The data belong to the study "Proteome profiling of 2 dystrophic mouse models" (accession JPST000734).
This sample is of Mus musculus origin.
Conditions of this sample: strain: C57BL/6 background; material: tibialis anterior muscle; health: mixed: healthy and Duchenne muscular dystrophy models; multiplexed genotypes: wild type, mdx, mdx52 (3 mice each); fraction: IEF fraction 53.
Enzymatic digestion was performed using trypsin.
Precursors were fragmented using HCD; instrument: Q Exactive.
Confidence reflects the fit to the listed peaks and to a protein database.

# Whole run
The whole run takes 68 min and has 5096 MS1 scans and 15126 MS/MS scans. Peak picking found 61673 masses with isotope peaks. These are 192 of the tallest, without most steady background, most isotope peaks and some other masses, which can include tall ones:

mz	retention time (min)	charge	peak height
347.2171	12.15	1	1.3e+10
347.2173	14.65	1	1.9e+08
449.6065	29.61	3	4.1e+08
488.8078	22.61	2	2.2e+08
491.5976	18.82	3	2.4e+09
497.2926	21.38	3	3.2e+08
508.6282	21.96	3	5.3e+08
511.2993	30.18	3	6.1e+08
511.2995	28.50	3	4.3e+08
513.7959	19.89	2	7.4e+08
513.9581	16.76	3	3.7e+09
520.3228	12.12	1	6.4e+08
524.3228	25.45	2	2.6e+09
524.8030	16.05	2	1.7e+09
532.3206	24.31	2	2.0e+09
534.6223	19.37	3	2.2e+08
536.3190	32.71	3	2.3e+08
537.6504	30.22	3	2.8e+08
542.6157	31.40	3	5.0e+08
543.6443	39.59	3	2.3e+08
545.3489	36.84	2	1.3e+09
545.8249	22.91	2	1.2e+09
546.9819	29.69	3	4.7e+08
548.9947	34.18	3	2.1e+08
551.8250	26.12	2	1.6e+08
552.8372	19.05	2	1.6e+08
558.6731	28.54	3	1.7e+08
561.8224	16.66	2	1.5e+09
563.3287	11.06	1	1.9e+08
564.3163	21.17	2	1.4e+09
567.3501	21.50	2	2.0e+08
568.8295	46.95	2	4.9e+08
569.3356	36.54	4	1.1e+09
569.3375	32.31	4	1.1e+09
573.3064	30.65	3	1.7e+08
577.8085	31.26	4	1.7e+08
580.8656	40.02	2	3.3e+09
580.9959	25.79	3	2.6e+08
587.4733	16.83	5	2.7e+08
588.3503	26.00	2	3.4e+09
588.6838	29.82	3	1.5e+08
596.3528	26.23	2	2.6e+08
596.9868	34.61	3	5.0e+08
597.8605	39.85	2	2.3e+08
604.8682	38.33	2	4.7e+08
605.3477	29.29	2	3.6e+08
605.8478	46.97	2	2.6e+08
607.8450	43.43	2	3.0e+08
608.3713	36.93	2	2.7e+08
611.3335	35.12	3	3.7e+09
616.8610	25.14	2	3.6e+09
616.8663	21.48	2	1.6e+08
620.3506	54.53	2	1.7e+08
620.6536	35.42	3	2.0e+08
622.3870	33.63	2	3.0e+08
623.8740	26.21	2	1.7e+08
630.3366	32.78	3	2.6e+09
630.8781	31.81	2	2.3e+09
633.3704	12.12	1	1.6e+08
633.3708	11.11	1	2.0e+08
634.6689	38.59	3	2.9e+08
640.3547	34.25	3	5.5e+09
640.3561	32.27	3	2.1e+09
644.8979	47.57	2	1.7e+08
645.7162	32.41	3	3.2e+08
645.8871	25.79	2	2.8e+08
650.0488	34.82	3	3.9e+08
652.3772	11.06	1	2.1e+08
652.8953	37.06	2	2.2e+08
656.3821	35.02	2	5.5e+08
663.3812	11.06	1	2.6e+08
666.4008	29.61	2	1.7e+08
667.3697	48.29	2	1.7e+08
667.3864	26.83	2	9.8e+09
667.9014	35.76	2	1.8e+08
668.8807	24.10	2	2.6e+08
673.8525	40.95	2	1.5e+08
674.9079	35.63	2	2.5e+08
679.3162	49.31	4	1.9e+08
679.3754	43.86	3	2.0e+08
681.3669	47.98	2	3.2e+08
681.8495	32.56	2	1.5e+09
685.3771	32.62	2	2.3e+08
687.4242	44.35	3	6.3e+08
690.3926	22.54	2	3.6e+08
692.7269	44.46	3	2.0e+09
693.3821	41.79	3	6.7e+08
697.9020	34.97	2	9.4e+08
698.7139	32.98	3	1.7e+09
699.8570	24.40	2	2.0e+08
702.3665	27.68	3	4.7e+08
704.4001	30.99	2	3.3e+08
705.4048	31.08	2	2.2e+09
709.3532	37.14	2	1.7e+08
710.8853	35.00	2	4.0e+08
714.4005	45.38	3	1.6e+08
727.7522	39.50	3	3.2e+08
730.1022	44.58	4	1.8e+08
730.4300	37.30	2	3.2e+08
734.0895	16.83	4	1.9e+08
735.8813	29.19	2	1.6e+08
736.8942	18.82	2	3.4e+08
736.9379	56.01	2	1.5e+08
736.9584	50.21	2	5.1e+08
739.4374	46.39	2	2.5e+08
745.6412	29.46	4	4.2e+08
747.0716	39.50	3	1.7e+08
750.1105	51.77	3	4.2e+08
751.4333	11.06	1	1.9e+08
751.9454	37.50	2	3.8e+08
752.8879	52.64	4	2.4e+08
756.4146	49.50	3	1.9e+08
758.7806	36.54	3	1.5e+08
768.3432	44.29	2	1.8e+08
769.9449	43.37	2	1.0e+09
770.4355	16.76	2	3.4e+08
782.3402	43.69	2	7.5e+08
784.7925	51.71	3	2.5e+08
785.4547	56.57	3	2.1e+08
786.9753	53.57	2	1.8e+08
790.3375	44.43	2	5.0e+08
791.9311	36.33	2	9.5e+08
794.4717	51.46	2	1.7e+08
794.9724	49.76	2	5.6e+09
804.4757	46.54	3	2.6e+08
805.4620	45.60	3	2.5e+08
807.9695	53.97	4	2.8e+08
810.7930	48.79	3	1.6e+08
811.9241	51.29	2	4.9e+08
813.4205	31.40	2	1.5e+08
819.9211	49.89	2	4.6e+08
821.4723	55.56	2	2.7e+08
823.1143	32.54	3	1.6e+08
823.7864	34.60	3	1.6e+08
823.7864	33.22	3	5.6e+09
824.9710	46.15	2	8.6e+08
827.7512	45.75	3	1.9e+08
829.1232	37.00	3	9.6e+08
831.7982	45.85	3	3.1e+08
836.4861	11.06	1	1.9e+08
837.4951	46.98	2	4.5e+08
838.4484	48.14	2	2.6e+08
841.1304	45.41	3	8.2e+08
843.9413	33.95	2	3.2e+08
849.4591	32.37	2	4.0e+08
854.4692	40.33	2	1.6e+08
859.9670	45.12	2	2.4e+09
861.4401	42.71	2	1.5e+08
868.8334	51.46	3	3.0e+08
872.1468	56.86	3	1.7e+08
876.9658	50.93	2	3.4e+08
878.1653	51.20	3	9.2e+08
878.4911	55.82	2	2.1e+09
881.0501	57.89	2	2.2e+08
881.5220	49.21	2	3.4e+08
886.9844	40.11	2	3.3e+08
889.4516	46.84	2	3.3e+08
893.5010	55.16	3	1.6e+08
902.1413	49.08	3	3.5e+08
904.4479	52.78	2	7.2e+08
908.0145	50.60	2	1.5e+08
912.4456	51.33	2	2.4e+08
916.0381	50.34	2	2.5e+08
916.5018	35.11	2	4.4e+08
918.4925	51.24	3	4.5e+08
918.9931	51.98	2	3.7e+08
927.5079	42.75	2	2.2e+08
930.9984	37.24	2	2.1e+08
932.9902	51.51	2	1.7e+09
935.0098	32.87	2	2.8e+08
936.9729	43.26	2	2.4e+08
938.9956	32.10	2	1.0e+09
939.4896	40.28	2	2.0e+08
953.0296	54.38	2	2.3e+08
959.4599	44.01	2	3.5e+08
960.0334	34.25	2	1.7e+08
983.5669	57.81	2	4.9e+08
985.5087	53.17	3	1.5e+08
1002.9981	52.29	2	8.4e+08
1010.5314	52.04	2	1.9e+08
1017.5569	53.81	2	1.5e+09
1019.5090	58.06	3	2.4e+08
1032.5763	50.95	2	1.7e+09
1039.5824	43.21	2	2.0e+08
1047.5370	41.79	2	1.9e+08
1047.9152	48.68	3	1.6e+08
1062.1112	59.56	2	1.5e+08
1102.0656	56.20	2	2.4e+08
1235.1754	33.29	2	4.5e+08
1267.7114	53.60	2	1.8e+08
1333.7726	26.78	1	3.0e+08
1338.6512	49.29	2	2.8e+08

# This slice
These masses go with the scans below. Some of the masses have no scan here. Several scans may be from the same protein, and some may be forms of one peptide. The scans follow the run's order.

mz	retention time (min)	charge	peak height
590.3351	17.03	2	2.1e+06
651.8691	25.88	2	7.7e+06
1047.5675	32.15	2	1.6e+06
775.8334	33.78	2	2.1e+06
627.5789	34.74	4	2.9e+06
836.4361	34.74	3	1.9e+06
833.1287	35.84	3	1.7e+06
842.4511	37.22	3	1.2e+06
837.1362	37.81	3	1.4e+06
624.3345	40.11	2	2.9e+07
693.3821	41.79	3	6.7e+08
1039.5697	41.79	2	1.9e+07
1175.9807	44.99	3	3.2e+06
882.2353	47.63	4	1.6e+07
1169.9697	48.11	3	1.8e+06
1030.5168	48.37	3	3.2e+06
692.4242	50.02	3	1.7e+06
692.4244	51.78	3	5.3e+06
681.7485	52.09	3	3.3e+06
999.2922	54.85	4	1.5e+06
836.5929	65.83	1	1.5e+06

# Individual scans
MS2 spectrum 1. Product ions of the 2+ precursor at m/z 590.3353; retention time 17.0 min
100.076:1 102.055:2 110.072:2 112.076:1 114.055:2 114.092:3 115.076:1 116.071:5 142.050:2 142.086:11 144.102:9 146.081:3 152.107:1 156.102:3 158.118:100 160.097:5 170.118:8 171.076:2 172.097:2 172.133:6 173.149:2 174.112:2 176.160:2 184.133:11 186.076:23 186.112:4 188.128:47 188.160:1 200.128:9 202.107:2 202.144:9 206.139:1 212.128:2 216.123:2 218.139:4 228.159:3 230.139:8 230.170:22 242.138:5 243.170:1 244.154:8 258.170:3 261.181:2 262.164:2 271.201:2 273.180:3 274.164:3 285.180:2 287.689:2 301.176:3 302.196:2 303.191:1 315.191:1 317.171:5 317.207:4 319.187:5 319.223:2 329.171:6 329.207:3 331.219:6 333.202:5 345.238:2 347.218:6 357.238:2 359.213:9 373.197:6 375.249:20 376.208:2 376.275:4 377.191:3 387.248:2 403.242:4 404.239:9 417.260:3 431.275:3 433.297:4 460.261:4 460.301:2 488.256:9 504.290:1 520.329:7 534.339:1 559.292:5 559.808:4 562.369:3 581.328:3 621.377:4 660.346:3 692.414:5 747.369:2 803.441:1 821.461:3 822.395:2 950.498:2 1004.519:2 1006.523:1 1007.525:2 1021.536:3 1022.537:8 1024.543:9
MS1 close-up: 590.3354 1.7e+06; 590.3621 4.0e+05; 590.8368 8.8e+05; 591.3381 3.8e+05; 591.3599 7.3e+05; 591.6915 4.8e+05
Fragment annotation: y1+ +K(tmt) (376.275), y2+ +G (433.297), y3+ +S (520.329), y4+ +T (621.377), y5+ +A (692.414), y6+ +E (821.461), b1+ +(tmt)-E (359.213), b2+ +E (488.256), b3+ +A (559.292), b4+ +T (660.346), b5+ +S (747.369), y6-H2O+ (803.441), a1+ (331.219), a2+ (460.261), precursor-H2O++ (581.328), immonium E (102.055), intact tag (230.170)
Interpretation: (tmt)-EEATSGK(tmt) - 0.90

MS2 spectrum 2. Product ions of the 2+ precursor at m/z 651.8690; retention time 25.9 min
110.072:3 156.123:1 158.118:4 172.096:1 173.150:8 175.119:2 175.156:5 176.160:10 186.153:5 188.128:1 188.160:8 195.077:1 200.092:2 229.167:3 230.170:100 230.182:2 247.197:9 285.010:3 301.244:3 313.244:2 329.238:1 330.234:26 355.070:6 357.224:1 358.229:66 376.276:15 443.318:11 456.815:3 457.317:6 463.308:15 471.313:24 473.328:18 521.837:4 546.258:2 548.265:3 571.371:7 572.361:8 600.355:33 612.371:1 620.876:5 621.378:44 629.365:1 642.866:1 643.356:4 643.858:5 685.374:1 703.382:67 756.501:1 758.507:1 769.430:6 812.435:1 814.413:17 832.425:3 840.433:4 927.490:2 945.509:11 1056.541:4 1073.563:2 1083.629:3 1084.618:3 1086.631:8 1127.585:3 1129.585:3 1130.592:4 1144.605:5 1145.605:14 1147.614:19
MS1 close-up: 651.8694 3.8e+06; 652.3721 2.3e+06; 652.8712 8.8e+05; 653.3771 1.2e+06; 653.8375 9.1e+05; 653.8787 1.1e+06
Fragment annotation: y1+ +K(tmt) (376.276), y2+ +S (463.308), y4+ +E(-h2o)E (703.382), y5+ +E (832.425), y6+ +L (945.509), b1+ +(tmt)-Q (358.229), b2+ +L (471.313), b3+ +E (600.355), b5+ +E(-h2o)E (840.433), y4-H2O+ (685.374), y5-H2O+ (814.413), y6-H2O+ (927.490), a1+ (330.234), a2+ (443.318), a3+ (572.361), a5+ (812.435), precursor-H2O++ (642.866), precursor-NH3++ (643.356), intact tag (230.170), precursor-NH3++ M+1 (643.858)
Interpretation: (tmt)-QLEE(-h2o)ESK(tmt) - 0.45 or (tmt)-QLEEE(-h2o)SK(tmt) - 0.45
The site of the modification is ambiguous.

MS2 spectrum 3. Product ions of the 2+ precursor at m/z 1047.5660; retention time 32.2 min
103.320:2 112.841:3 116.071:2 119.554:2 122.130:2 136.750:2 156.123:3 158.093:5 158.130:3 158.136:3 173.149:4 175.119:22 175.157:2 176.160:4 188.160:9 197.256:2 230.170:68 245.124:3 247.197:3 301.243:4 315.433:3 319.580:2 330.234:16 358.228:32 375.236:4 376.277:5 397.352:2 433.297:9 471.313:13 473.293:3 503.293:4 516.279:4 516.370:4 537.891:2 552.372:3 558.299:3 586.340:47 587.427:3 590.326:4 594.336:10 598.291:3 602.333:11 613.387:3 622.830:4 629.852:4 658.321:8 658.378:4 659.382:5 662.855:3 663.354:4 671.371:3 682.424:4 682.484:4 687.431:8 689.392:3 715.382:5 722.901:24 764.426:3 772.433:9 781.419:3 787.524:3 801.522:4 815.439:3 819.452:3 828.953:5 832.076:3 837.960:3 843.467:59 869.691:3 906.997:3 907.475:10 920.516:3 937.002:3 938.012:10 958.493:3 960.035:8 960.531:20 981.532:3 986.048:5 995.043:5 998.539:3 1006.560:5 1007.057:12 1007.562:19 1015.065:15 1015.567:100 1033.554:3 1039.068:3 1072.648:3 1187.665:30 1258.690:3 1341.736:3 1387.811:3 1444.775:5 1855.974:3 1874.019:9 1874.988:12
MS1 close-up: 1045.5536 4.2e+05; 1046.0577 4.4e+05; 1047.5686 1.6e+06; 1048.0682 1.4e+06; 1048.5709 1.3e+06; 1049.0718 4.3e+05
Fragment annotation: y1+ +R (175.119), y3+ +LS (375.236), y4+ +Q (503.293), y5+ +S (590.326), y6+ +V (689.392), y8+ +AM(ox) (907.475), b1+ +(tmt)-Q (358.228), b2+ +L (471.313), b3+ +D (586.340), b4+ +E (715.382), b5+ +K(tmt) (1072.648), b6+ +D (1187.665), b7+ +A (1258.690), b7++ (629.852), y1-NH3+ (158.093), y2-NH3+ (245.124), y7-CH4SO+ (772.433), y8-CH4SO+ (843.467), y9-CH4SO+ (958.493), b8-CH4SO+ (1341.736), a1+ (330.234), precursor-CH4SO++ (1015.567), int(DEK(tmt)) (602.333), intact tag (230.170)
Interpretation: (tmt)-QLDEK(tmt)DAM(ox)VSQLSR - 0.99

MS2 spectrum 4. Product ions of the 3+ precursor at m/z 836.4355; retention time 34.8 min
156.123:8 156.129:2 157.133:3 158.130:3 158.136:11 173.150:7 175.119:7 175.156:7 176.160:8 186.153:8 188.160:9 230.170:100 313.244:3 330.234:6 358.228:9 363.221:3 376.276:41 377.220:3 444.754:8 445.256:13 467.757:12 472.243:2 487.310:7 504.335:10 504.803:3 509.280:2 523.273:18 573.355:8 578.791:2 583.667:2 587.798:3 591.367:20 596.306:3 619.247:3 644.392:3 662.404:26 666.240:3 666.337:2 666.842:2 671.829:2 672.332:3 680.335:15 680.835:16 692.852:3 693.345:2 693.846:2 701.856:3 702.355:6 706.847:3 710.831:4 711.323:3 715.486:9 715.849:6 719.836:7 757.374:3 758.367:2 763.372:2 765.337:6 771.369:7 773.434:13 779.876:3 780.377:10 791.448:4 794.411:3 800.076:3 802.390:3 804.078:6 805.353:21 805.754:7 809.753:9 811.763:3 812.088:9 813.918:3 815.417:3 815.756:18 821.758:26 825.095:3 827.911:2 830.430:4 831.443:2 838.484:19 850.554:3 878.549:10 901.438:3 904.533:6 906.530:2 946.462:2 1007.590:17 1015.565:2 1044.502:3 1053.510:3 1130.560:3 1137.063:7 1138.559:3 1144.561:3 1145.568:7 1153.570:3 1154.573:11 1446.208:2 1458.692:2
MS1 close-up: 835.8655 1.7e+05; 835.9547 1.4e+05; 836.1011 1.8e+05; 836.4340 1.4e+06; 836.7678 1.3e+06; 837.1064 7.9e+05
Fragment annotation: y1+ +K(tmt) (376.276), y2+ +Q (504.335), y3+ +S (591.367), y4+ +A (662.404), y5+ +E (791.448), y6+ +L (904.533), b1+ +(tmt)-Q (358.228), b2+ +K(tmt) (715.486), b3+ +Y (878.549), b4+ +E (1007.590), b5++ +E(ca) (587.798), b7++ +TQ (702.355), b9++ +AE (802.390), y2-NH3+ (487.310), y3-H2O+ (573.355), y4-H2O+ (644.392), y5-H2O+ (773.434), y7-H2O+ (1015.565), b5-H2O++ (578.791), b7-H2O++ (693.345), a1+ (330.234), a3+ (850.554), precursor-H2O+++ (830.430), intact tag (230.170), b7-H2O++ M+1 (693.846)
Interpretation: (tmt)-QK(tmt)YEETQAELEASQK(tmt) with a calcium ion in place of two protons (+37.947 Da); the site is not settled - 0.90

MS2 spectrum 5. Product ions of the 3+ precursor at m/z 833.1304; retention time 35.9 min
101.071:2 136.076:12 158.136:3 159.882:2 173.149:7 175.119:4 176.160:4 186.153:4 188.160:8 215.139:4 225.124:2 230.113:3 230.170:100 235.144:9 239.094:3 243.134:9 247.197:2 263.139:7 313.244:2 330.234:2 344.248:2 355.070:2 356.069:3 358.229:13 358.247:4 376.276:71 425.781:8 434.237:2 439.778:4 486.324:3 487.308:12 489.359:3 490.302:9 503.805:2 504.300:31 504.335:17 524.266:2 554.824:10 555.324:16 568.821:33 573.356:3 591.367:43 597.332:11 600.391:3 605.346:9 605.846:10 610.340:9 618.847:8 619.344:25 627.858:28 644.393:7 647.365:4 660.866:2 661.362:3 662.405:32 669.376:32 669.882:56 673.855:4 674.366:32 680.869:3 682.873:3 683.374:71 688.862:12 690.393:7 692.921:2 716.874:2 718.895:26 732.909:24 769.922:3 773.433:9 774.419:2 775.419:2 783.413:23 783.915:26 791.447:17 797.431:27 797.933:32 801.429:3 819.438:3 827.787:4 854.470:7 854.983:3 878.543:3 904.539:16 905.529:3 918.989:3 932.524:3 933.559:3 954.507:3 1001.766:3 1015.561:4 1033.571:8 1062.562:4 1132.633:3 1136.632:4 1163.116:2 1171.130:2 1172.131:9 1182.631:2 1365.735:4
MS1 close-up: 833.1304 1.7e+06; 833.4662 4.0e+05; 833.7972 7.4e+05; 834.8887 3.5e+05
Fragment annotation: none made
Interpretation: no confident match

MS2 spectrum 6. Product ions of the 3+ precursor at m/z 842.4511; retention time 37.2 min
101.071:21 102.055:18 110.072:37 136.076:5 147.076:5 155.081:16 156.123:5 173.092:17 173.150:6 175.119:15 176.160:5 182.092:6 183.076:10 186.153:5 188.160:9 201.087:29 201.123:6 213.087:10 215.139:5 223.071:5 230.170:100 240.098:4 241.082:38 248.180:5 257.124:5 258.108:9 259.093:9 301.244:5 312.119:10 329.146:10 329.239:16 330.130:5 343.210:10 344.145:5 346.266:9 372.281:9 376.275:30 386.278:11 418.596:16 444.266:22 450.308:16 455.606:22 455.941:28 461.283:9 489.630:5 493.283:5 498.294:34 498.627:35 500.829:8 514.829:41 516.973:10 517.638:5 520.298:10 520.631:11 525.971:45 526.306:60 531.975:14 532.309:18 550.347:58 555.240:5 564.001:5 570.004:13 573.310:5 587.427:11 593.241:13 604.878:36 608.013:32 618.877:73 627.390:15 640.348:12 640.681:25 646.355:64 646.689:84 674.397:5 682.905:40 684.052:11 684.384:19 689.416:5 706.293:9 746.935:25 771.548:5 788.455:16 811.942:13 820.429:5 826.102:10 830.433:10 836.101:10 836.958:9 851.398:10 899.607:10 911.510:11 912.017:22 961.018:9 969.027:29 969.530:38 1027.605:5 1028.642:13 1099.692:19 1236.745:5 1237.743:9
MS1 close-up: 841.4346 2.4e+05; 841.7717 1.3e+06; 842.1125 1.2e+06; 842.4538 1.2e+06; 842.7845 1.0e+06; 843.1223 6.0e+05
Fragment annotation: b1+ +(tmt)-K(tmt) (587.427), b3+ +AL (771.548), b3++ (386.278), b4+ +Q (899.607), b4++ (450.308), b5+ +E (1028.642), b5++ (514.829), b6+ +A (1099.692), b6++ (550.347), b7+ +H (1236.745), b7++ (618.877), b8++ +Q (682.905), b9++ +Q (746.935), b12++ +TLD (911.510), b13++ +D (969.027), y2-H2O+ (259.093), y3-H2O+ (330.130), b8-NH3++ (674.397), b10-H2O++ (788.455), int(QEA) (329.146), int(LDD) (344.145), immonium Q (101.071), immonium E (102.055), immonium H (110.072), intact tag (230.170), b12++ M+1 (912.017), b13++ M+1 (969.530)
Interpretation: (tmt)-K(tmt)ALQEAHQQTLDDLQAEE - 0.90

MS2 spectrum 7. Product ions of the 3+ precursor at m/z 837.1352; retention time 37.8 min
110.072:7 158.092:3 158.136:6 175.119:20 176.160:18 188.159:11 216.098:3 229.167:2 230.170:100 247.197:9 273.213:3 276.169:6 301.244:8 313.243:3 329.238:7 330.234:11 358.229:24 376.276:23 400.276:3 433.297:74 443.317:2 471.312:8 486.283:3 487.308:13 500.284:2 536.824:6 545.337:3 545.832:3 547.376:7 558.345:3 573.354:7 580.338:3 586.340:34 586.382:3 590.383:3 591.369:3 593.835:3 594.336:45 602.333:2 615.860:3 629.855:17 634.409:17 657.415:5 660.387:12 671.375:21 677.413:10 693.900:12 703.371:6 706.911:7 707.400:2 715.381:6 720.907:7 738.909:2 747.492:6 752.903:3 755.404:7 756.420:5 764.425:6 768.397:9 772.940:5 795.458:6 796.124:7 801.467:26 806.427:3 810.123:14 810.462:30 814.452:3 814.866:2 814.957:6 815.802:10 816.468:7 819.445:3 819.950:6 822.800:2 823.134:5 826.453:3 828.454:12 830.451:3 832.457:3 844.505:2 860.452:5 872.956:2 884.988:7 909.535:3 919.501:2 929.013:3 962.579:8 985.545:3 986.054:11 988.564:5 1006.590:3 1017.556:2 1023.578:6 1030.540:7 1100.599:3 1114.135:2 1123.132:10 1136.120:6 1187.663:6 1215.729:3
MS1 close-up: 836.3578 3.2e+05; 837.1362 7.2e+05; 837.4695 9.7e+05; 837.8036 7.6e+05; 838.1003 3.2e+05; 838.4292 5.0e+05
Compared with scan 3, the neutral mass is about 415.27 Da heavier. Recurring here: that scan's b1+, b2+, b3+, b4+, b6+ and b7++.
Fragment annotation: y1+ +K(tmt) (376.276), y2+ +G (433.297), b1+ +(tmt)-Q (358.229), b2+ +L (471.312), b3+ +D (586.340), b4+ +E (715.381), b5++ +K(tmt) (536.824), b6+ +D (1187.663), b6++ (594.336), b7++ +A (629.855), b8++ +M(ox) (703.371), b9++ +V (752.903), y7-NH3+ (988.564), b14-NH3++ (1030.540), a1+ (330.234), a2+ (443.317), a3+ (558.345), precursor-CH4SO+++ (815.802), int(DEK(tmt)) (602.333), intact tag (230.170)
Interpretation: (tmt)-QLDEK(tmt)DAM(ox)VSQ(deam)LSRGK(tmt) - 0.80 or (tmt)-QLDEK(tmt)DAM(ox)VSQLSRGK(tmt) selected as M+1 - 0.10
Deamidation and a 13C precursor both add about 1 Da.

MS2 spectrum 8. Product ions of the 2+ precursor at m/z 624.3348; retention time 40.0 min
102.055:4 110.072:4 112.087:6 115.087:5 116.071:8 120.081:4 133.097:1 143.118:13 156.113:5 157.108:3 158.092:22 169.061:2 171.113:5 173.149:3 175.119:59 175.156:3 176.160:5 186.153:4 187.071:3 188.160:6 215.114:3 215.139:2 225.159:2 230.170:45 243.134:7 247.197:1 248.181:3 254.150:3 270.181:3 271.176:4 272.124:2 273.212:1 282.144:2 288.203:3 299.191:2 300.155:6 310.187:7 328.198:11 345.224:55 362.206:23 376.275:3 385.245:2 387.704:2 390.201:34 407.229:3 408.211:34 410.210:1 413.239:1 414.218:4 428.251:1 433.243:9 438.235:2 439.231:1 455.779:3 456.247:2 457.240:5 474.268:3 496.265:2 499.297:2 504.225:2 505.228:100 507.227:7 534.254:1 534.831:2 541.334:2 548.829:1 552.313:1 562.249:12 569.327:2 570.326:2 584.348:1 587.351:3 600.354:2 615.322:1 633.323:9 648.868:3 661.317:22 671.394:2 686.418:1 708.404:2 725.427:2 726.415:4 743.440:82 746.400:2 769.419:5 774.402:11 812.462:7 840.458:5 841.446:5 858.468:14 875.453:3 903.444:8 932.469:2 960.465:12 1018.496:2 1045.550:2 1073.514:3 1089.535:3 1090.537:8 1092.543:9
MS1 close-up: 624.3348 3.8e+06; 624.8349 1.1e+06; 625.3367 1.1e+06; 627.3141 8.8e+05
Fragment annotation: y1+ +R (175.119), y2+ +I (288.203), y3+ +G (345.224), y4+ +E (474.268), y5+ +L (587.351), y6+ +V (686.418), y7+ +G (743.440), y8+ +N(deam) (858.468), b1+ +(tmt)-C(cam) (390.201), b2+ +N(deam) (505.228), b3+ +G (562.249), b4+ +V (661.317), b5+ +L (774.402), b6+ +E (903.444), b7+ +G (960.465), y1-H2O+ (157.108), y1-NH3+ (158.092), y2-NH3+ (271.176), y3-NH3+ (328.198), y4-NH3+ (457.240), y5-NH3+ (570.326), y7-H2O+ (725.427), y7-NH3+ (726.415), y8-H2O+ (840.458), y8-NH3+ (841.446), a1+ (362.206), a3+ (534.254), a4+ (633.323), a6+ (875.453), a7+ (932.469), int(GI-CO) (143.118), int(EG-H2O) (169.061), int(GI) (171.113), int(EG) (187.071), int(LE-CO) (215.139), int(LE) (243.134), int(GVL) (270.181), int(N(deam)GV) (272.124), int(LEG-H2O) (282.144), int(LEG) (300.155), int(LEGI) (413.239), immonium E (102.055), immonium R-NH3 (112.087), intact tag (230.170)
Interpretation: (tmt)-C(cam)N(deam)GVLEGIR - 0.99

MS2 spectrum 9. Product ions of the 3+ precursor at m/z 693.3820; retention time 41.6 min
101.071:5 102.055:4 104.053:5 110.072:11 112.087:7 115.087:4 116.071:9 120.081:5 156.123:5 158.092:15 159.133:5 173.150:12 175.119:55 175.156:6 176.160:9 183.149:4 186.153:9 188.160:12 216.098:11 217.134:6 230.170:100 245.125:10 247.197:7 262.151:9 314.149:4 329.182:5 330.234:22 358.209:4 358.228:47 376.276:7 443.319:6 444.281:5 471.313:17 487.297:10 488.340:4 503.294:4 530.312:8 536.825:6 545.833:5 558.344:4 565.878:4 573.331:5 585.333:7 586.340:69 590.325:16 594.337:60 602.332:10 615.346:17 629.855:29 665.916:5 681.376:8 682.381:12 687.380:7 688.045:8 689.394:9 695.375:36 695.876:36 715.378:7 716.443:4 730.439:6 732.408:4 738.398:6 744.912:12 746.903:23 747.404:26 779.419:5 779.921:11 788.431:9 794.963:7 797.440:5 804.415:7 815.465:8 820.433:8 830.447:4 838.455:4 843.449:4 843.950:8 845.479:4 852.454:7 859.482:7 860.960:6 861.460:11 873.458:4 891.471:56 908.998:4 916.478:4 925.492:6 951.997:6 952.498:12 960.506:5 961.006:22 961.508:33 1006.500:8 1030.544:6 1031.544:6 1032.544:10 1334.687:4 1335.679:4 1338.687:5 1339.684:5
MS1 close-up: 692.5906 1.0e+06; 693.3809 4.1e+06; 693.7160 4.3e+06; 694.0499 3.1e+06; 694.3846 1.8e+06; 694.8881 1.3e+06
Relative to scan 3, the neutral mass is about 15.99 Da lighter. The peaks in common include that scan's b2+, b3+, b4+, b7++, y1+, y4+, y5+ and y6+. Moved by the same mass: that scan's y8+ to 891.471.
Fragment annotation: y1+ +R (175.119), y2+ +S (262.151), y4+ +QL (503.294), y5+ +S (590.325), y6+ +V (689.394), y7+ +M (820.433), y8+ +A (891.471), y9+ +D (1006.500), y10++ +K(tmt) (682.381), y11++ +E (746.903), y12++ +D (804.415), y13++ +L (860.960), b1+ +(tmt)-Q (358.228), b2+ +L (471.313), b3+ +D (586.340), b4+ +E (715.378), b5++ +K(tmt) (536.825), b6++ +D (594.337), b7++ +A (629.855), b8++ +M (695.375), b9++ +V (744.912), b10++ +S (788.431), b11++ +Q (852.454), b12++ +L (908.998), y1-NH3+ (158.092), y2-NH3+ (245.125), y3-NH3+ (358.209), y8-H2O+ (873.458), b6-H2O++ (585.333), b10-H2O++ (779.419), b11-H2O++ (843.449), b11-NH3++ (843.950), a1+ (330.234), a2+ (443.319), a3+ (558.344), precursor-H2O+++ (687.380), int(SQ) (216.098), int(SQL) (329.182), int(DEK(tmt)) (602.332), immonium Q (101.071), immonium E (102.055), immonium M (104.053), immonium R-NH3 (112.087), intact tag (230.170), b8++ M+1 (695.876), y11++ M+1 (747.404), y13++ M+1 (861.460)
Interpretation: (tmt)-QLDEK(tmt)DAMVSQLSR - 0.99

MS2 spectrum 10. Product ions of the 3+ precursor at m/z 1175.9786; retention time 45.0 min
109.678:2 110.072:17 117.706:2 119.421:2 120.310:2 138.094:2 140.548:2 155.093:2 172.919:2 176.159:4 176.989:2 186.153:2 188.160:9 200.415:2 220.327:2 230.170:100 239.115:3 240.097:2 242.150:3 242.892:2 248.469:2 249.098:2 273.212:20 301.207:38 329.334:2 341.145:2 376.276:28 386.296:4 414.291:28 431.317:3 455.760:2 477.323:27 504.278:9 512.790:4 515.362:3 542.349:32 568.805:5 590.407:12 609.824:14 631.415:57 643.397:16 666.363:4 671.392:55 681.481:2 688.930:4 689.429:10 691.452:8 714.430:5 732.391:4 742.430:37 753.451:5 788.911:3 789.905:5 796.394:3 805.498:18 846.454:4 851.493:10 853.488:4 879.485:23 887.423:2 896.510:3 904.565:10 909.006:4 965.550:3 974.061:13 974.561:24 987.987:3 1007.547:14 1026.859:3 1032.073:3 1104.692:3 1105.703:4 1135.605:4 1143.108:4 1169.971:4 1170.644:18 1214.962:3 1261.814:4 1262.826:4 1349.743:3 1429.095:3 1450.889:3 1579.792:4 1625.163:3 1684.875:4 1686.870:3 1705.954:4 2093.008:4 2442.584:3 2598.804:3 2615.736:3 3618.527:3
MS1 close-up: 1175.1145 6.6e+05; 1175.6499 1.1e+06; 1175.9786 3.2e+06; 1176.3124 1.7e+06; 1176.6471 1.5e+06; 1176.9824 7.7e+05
Fragment annotation: y1+ +K(tmt) (376.276), y2+ +T (477.323), y3+ +L (590.407), y4+ +T (691.452), y5+ +N (805.498), y6+ +V (904.565), y7+ +K(tmt) (1261.814), y7++ (631.415), y8++ +D (688.930), y9++ +E (753.451), y11++ +AE (853.488), y13++ +LQ (974.061), b1+ +(tmt)-A (301.207), b2+ +L (414.291), b3+ +Q (542.349), b4+ +E (671.392), b5+ +A (742.430), b6+ +H (879.485), b7+ +Q (1007.547), b7++ (504.278), b8+ +Q (1135.605), b10+ +TL (1349.743), b12+ +DD (1579.792), y12-NH3++ (909.006), y13-NH3++ (965.550), b9-H2O++ (609.824), b10-H2O++ (666.363), a1+ (273.212), a2+ (386.296), a4+ (643.397), a5+ (714.430), a6+ (851.493), precursor-H2O+++ (1169.971), int(LQ) (242.150), immonium H (110.072), intact tag (230.170), y13++ M+1 (974.561), y7+ M+1 (1262.826)
Interpretation: (tmt)-ALQEAHQQTLDDLQAEEDK(tmt)VNTLTK(tmt) - 0.90

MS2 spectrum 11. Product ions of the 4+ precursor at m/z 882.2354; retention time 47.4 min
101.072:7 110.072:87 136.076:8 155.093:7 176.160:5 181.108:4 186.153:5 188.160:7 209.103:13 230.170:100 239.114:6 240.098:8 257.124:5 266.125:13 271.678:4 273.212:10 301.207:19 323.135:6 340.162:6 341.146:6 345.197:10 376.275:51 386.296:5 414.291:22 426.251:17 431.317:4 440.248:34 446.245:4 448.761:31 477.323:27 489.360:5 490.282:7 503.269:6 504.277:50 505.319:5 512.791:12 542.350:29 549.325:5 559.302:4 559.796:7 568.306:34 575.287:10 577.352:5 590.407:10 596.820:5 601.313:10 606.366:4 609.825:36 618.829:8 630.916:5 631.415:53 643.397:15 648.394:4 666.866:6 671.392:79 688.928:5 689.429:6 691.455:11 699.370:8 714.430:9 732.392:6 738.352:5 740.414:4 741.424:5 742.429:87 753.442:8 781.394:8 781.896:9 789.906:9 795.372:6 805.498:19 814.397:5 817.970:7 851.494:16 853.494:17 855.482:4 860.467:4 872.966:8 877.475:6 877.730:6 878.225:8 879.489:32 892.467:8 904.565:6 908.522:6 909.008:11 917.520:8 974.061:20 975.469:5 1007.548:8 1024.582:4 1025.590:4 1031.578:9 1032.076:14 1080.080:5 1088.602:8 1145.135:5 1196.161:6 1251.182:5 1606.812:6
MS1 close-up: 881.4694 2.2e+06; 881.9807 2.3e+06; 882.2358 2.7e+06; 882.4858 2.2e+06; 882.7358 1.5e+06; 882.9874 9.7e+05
The same neutral mass as scan 10, in a different charge state, but 2 min later. Recurring here: that scan's y3+, y4+, y5+, y6+, y7++, y8++, y11++ and y13++.
Fragment annotation: y1+ +K(tmt) (376.275), y2+ +T (477.323), y3+ +L (590.407), y4+ +T (691.455), y5+ +N (805.498), y6+ +V (904.565), y7++ +K(tmt) (631.415), y8++ +D (688.928), y10++ +EE (817.970), y11++ +A (853.494), y12++ +Q (917.520), y13++ +L (974.061), y14++ +D (1031.578), y17++ +TLD (1196.161), b1+ +(tmt)-A (301.207), b2+ +L (414.291), b3+ +Q (542.350), b4+ +E (671.392), b5+ +A (742.429), b6+ +H (879.489), b6++ (440.248), b7+ +Q (1007.548), b7++ (504.277), b8++ +Q (568.306), b9++ +T (618.829), y12-H2O++ (908.522), y12-NH3++ (909.008), y15-H2O++ (1080.080), y18-H2O++ (1251.182), b8-H2O++ (559.302), b8-NH3++ (559.796), b9-H2O++ (609.825), b12-H2O++ (781.394), a1+ (273.212), a2+ (386.296), a4+ (643.397), a5+ (714.430), a6+ (851.494), precursor-H2O++++ (877.730), int(AH-CO) (181.108), int(AH) (209.103), int(QQ) (257.124), int(HQ) (266.125), immonium Q (101.072), immonium H (110.072), intact tag (230.170), y8++ M+1 (689.429), b12-H2O++ M+1 (781.896), y14++ M+1 (1032.076)
Interpretation: (tmt)-ALQEAHQQTLDDLQAEEDK(tmt)VNTLTK(tmt) - 0.99

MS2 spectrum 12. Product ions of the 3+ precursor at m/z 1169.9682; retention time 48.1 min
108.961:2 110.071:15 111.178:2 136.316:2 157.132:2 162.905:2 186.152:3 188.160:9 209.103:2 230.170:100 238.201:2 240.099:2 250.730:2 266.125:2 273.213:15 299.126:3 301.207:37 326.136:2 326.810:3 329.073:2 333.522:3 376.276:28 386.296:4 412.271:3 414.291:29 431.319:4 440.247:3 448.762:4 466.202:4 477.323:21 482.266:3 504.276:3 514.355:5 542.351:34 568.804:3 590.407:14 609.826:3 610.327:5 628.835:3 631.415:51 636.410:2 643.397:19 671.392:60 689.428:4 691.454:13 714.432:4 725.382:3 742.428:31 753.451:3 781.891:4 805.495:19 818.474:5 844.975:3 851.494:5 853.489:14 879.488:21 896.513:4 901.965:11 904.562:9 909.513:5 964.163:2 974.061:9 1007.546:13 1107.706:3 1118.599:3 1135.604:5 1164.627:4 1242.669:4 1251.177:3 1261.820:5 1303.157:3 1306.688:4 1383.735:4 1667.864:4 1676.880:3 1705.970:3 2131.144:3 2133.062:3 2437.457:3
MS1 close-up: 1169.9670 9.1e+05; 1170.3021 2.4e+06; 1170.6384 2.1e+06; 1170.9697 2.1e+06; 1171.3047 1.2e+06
Fragment annotation: y1+ +K(tmt) (376.276), y2+ +T (477.323), y3+ +L (590.407), y4+ +T (691.454), y5+ +N (805.495), y6+ +V (904.562), y7+ +K(tmt) (1261.820), y7++ (631.415), y9++ +ED (753.451), y11+ +AE (1705.970), y11++ (853.489), y13++ +LQ (974.061), y18++ (1251.177), y20++ +HQ (1383.735), b1+ +(tmt)-A (301.207), b2+ +L (414.291), b3+ +Q (542.351), b4+ +E (671.392), b5+ +A (742.428), b6+ +H (879.488), b6++ (440.247), b7+ +Q (1007.546), b7++ (504.276), b8+ +Q (1135.604), b9++ +T(-h2o) (609.826), b14++ (901.965), y11-NH3++ (844.975), y18-NH3++ (1242.669), y19-NH3++ (1306.688), a1+ (273.213), a2+ (386.296), a3+ (514.355), a4+ (643.397), a5+ (714.432), a6+ (851.494), int(AH) (209.103), int(HQ) (266.125), int(QEAH) (466.202), immonium H (110.071), intact tag (230.170)
Interpretation: (tmt)-ALQEAHQQT(-h2o)LDDLQAEEDK(tmt)VNTLTK(tmt) - 0.40 or (tmt)-ALQEAHQQTLDD(-h2o)LQAEEDK(tmt)VNTLTK(tmt) - 0.25 or (tmt)-ALQEAHQQTLD(-h2o)DLQAEEDK(tmt)VNTLTK(tmt) - 0.25
The site of the modification is ambiguous.

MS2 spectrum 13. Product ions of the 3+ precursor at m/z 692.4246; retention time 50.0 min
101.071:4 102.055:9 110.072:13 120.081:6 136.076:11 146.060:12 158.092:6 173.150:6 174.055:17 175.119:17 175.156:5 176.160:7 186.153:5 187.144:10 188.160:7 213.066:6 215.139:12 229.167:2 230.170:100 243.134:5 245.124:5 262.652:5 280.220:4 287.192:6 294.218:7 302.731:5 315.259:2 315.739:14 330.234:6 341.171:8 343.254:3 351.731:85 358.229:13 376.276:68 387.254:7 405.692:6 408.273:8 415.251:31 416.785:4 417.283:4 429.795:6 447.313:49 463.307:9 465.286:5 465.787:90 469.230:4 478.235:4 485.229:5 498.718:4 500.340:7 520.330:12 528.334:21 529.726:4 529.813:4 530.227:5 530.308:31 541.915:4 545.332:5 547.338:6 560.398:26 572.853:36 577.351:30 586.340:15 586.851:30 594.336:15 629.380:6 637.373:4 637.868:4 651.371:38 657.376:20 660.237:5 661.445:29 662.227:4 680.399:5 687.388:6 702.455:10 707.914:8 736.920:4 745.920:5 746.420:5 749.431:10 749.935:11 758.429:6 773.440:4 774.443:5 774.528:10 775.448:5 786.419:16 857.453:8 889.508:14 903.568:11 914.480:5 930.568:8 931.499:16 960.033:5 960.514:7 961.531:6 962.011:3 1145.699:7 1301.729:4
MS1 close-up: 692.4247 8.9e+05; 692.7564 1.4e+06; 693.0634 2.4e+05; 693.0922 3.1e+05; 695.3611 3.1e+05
Fragment annotation: none made
Interpretation: not identified

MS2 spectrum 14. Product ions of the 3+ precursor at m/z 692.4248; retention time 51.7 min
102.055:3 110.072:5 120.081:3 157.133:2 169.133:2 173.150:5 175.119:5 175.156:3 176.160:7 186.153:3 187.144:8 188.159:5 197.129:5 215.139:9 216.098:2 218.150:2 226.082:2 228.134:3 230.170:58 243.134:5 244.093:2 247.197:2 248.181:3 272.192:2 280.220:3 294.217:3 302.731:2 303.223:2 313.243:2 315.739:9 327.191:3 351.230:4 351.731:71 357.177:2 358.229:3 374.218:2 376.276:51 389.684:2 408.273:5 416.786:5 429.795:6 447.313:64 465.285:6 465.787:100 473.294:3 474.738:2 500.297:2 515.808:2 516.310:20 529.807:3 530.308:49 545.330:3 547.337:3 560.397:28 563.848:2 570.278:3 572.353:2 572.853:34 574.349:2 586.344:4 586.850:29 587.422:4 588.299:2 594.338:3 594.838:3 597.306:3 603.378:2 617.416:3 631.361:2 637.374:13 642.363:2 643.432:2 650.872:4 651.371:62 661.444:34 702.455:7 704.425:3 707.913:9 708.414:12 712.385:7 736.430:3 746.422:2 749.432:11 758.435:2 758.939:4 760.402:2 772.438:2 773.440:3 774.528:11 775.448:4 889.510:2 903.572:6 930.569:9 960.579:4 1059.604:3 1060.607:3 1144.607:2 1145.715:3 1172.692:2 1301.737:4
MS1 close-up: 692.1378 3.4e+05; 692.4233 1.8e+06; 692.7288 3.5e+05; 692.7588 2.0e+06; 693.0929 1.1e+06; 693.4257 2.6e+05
Fragment annotation: none made
Interpretation: no confident match

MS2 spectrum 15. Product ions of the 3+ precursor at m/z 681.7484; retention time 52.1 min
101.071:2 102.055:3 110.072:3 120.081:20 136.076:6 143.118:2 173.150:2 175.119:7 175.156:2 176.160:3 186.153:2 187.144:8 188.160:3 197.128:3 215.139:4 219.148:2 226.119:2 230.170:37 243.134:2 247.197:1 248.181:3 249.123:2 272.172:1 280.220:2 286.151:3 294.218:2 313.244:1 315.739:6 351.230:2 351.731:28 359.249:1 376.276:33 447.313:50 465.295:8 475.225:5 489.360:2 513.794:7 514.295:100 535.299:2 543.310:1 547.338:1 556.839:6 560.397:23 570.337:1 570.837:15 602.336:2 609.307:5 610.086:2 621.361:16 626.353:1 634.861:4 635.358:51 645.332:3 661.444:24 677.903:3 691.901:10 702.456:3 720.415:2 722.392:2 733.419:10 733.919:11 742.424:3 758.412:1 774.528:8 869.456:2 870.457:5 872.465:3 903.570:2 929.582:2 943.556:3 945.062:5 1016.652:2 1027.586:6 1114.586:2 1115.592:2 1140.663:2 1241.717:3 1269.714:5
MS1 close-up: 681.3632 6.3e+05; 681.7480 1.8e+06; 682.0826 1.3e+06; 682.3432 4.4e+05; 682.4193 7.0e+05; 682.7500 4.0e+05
Fragment annotation: y1+ +K(tmt) (376.276), y2+ +A (447.313), y3+ +L (560.397), y4+ +T (661.444), y5+ +L (774.528), y6+ +E (903.570), y7+ +L (1016.652), b1++ +(tmt)-K(tmt) (294.218), b2+ +D (702.456), b2++ (351.731), b5+ +ID(-h2o)D (1027.586), b5++ (514.295), b6+ +L (1140.663), b6++ (570.837), b7+ +E (1269.714), b7++ (635.358), b8++ +L (691.901), b9++ +T (742.424), y1-NH3+ (359.249), b7-H2O++ (626.353), b9-H2O++ (733.419), a7+ (1241.717), int(LT-CO) (187.144), int(LT-H2O) (197.128), int(LT) (215.139), int(LE) (243.134), immonium E (102.055), intact tag (230.170), b9-H2O++ M+1 (733.919)
Interpretation: (tmt)-K(tmt)DID(-h2o)DLELTLAK(tmt) - 0.45 or (tmt)-K(tmt)DIDD(-h2o)LELTLAK(tmt) - 0.45
The site of the modification is ambiguous.

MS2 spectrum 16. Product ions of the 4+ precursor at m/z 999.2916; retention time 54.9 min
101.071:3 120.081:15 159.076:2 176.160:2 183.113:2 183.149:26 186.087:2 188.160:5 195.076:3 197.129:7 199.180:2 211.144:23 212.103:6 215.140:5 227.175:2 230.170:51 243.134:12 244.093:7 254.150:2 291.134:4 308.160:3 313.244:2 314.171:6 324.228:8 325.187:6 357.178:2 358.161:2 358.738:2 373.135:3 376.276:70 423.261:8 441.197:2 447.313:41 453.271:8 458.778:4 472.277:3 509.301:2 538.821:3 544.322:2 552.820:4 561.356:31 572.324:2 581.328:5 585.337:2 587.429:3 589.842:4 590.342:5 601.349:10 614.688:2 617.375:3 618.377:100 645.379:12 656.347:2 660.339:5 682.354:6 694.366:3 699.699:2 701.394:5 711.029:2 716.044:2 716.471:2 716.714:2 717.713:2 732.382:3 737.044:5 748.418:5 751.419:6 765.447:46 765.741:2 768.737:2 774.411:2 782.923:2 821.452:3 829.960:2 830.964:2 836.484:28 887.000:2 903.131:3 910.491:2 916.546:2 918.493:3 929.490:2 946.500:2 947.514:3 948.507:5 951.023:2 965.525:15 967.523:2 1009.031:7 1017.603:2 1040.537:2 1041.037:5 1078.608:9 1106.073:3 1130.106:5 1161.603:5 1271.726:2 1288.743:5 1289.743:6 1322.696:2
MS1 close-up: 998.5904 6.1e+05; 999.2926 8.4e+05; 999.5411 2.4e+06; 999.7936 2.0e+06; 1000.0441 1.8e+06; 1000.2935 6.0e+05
Fragment annotation: y1+ +K(tmt) (376.276), y2+ +A (447.313), y3+ +N (561.356), y4+ +G (618.377), y5+ +F (765.447), y6+ +A (836.484), y7+ +E (965.525), y8+ +L (1078.608), y10+ +PL (1288.743), b8+ (1289.743), b8++ (645.379), b10++ +M(ox)Q (782.923), b13++ +GTL (918.493), b15++ +ED (1040.537), b17+++ +QI (774.411), y4-NH3+ (601.349), y5-NH3+ (748.418), y7-H2O+ (947.514), y7-NH3+ (948.507), b8-H2O+ (1271.726), int(GT) (159.076), int(PL-CO) (183.149), int(QG) (186.087), int(TL-H2O) (197.129), int(II-CO) (199.180), int(PL) (211.144), int(NP) (212.103), int(TL) (215.140), int(II) (227.175), int(LE) (243.134), int(DQ) (244.093), int(LEA) (314.171), int(PLL) (324.228), int(NPL) (325.187), int(DQI) (357.178), int(LED) (358.161), int(EDQ) (373.135), int(PLLE) (453.271), immonium Q (101.071), immonium F (120.081), intact tag (230.170), b15++ M+1 (1041.037)
Interpretation: (tmt)-KEEATSGK(tmt)M(ox)QGTLEDQIISANPLLEAFGNAK(tmt) - 0.90

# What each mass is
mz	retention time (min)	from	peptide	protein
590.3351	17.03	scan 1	(tmt)-EEATSGK(tmt)	Myh4 (or a close relative)
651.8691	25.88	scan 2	(tmt)-QLEE(-h2o)ESK(tmt) (site uncertain)	Myh4 (or a close relative)
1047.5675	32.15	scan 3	(tmt)-QLDEK(tmt)DAM(ox)VSQLSR	Myh4
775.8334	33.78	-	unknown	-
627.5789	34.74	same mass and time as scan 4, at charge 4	(tmt)-QK(tmt)YEETQAELEASQK(tmt) with a calcium ion in place of two protons (+37.947 Da) (unlocalised)	Myh4
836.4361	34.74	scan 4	(tmt)-QK(tmt)YEETQAELEASQK(tmt) plus a calcium ion in place of two protons (+37.947 Da), site not determined	Myh4
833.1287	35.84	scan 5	unknown	-
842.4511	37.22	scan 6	(tmt)-K(tmt)ALQEAHQQTLDDLQAEE	Myh4 (or a close relative)
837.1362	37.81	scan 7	(tmt)-QLDEK(tmt)DAM(ox)VSQ(deam)LSRGK(tmt) (uncertain)	Myh4
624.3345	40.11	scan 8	(tmt)-C(cam)N(deam)GVLEGIR	Myh4 (or a close relative)
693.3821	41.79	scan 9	(tmt)-QLDEK(tmt)DAMVSQLSR	Myh4
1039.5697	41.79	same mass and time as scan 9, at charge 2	(tmt)-QLDEK(tmt)DAMVSQLSR	Myh4
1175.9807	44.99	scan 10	(tmt)-ALQEAHQQTLDDLQAEEDK(tmt)VNTLTK(tmt)	Myh4 (or a close relative)
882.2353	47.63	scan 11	(tmt)-ALQEAHQQTLDDLQAEEDK(tmt)VNTLTK(tmt)	Myh4 (or a close relative)
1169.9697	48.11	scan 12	(tmt)-ALQEAHQQT(-h2o)LDDLQAEEDK(tmt)VNTLTK(tmt) (site uncertain)	Myh4 (or a close relative)
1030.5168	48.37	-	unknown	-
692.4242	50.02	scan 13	unknown	-
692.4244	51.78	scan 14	unknown	-
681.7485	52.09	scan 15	(tmt)-K(tmt)DID(-h2o)DLELTLAK(tmt) (site uncertain)	Myh4 (or a close relative)
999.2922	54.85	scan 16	(tmt)-KEEATSGK(tmt)M(ox)QGTLEDQIISANPLLEAFGNAK(tmt)	Myh4 (or a close relative)
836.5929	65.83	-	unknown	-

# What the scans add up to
- Scans 1, 2, 3, 4, 6, 7, 8, 9, 10, 11, 12, 15 and 16: 10 peptides of Myosin-4 (Myh4, Q5SX39). These scans cover residues 207-237, 699-707, 956-967, 1001-1026, 1294-1309, 1322-1328 and 1462-1476 of its 1939 residues. 7 of the peptides could also come from a close relative.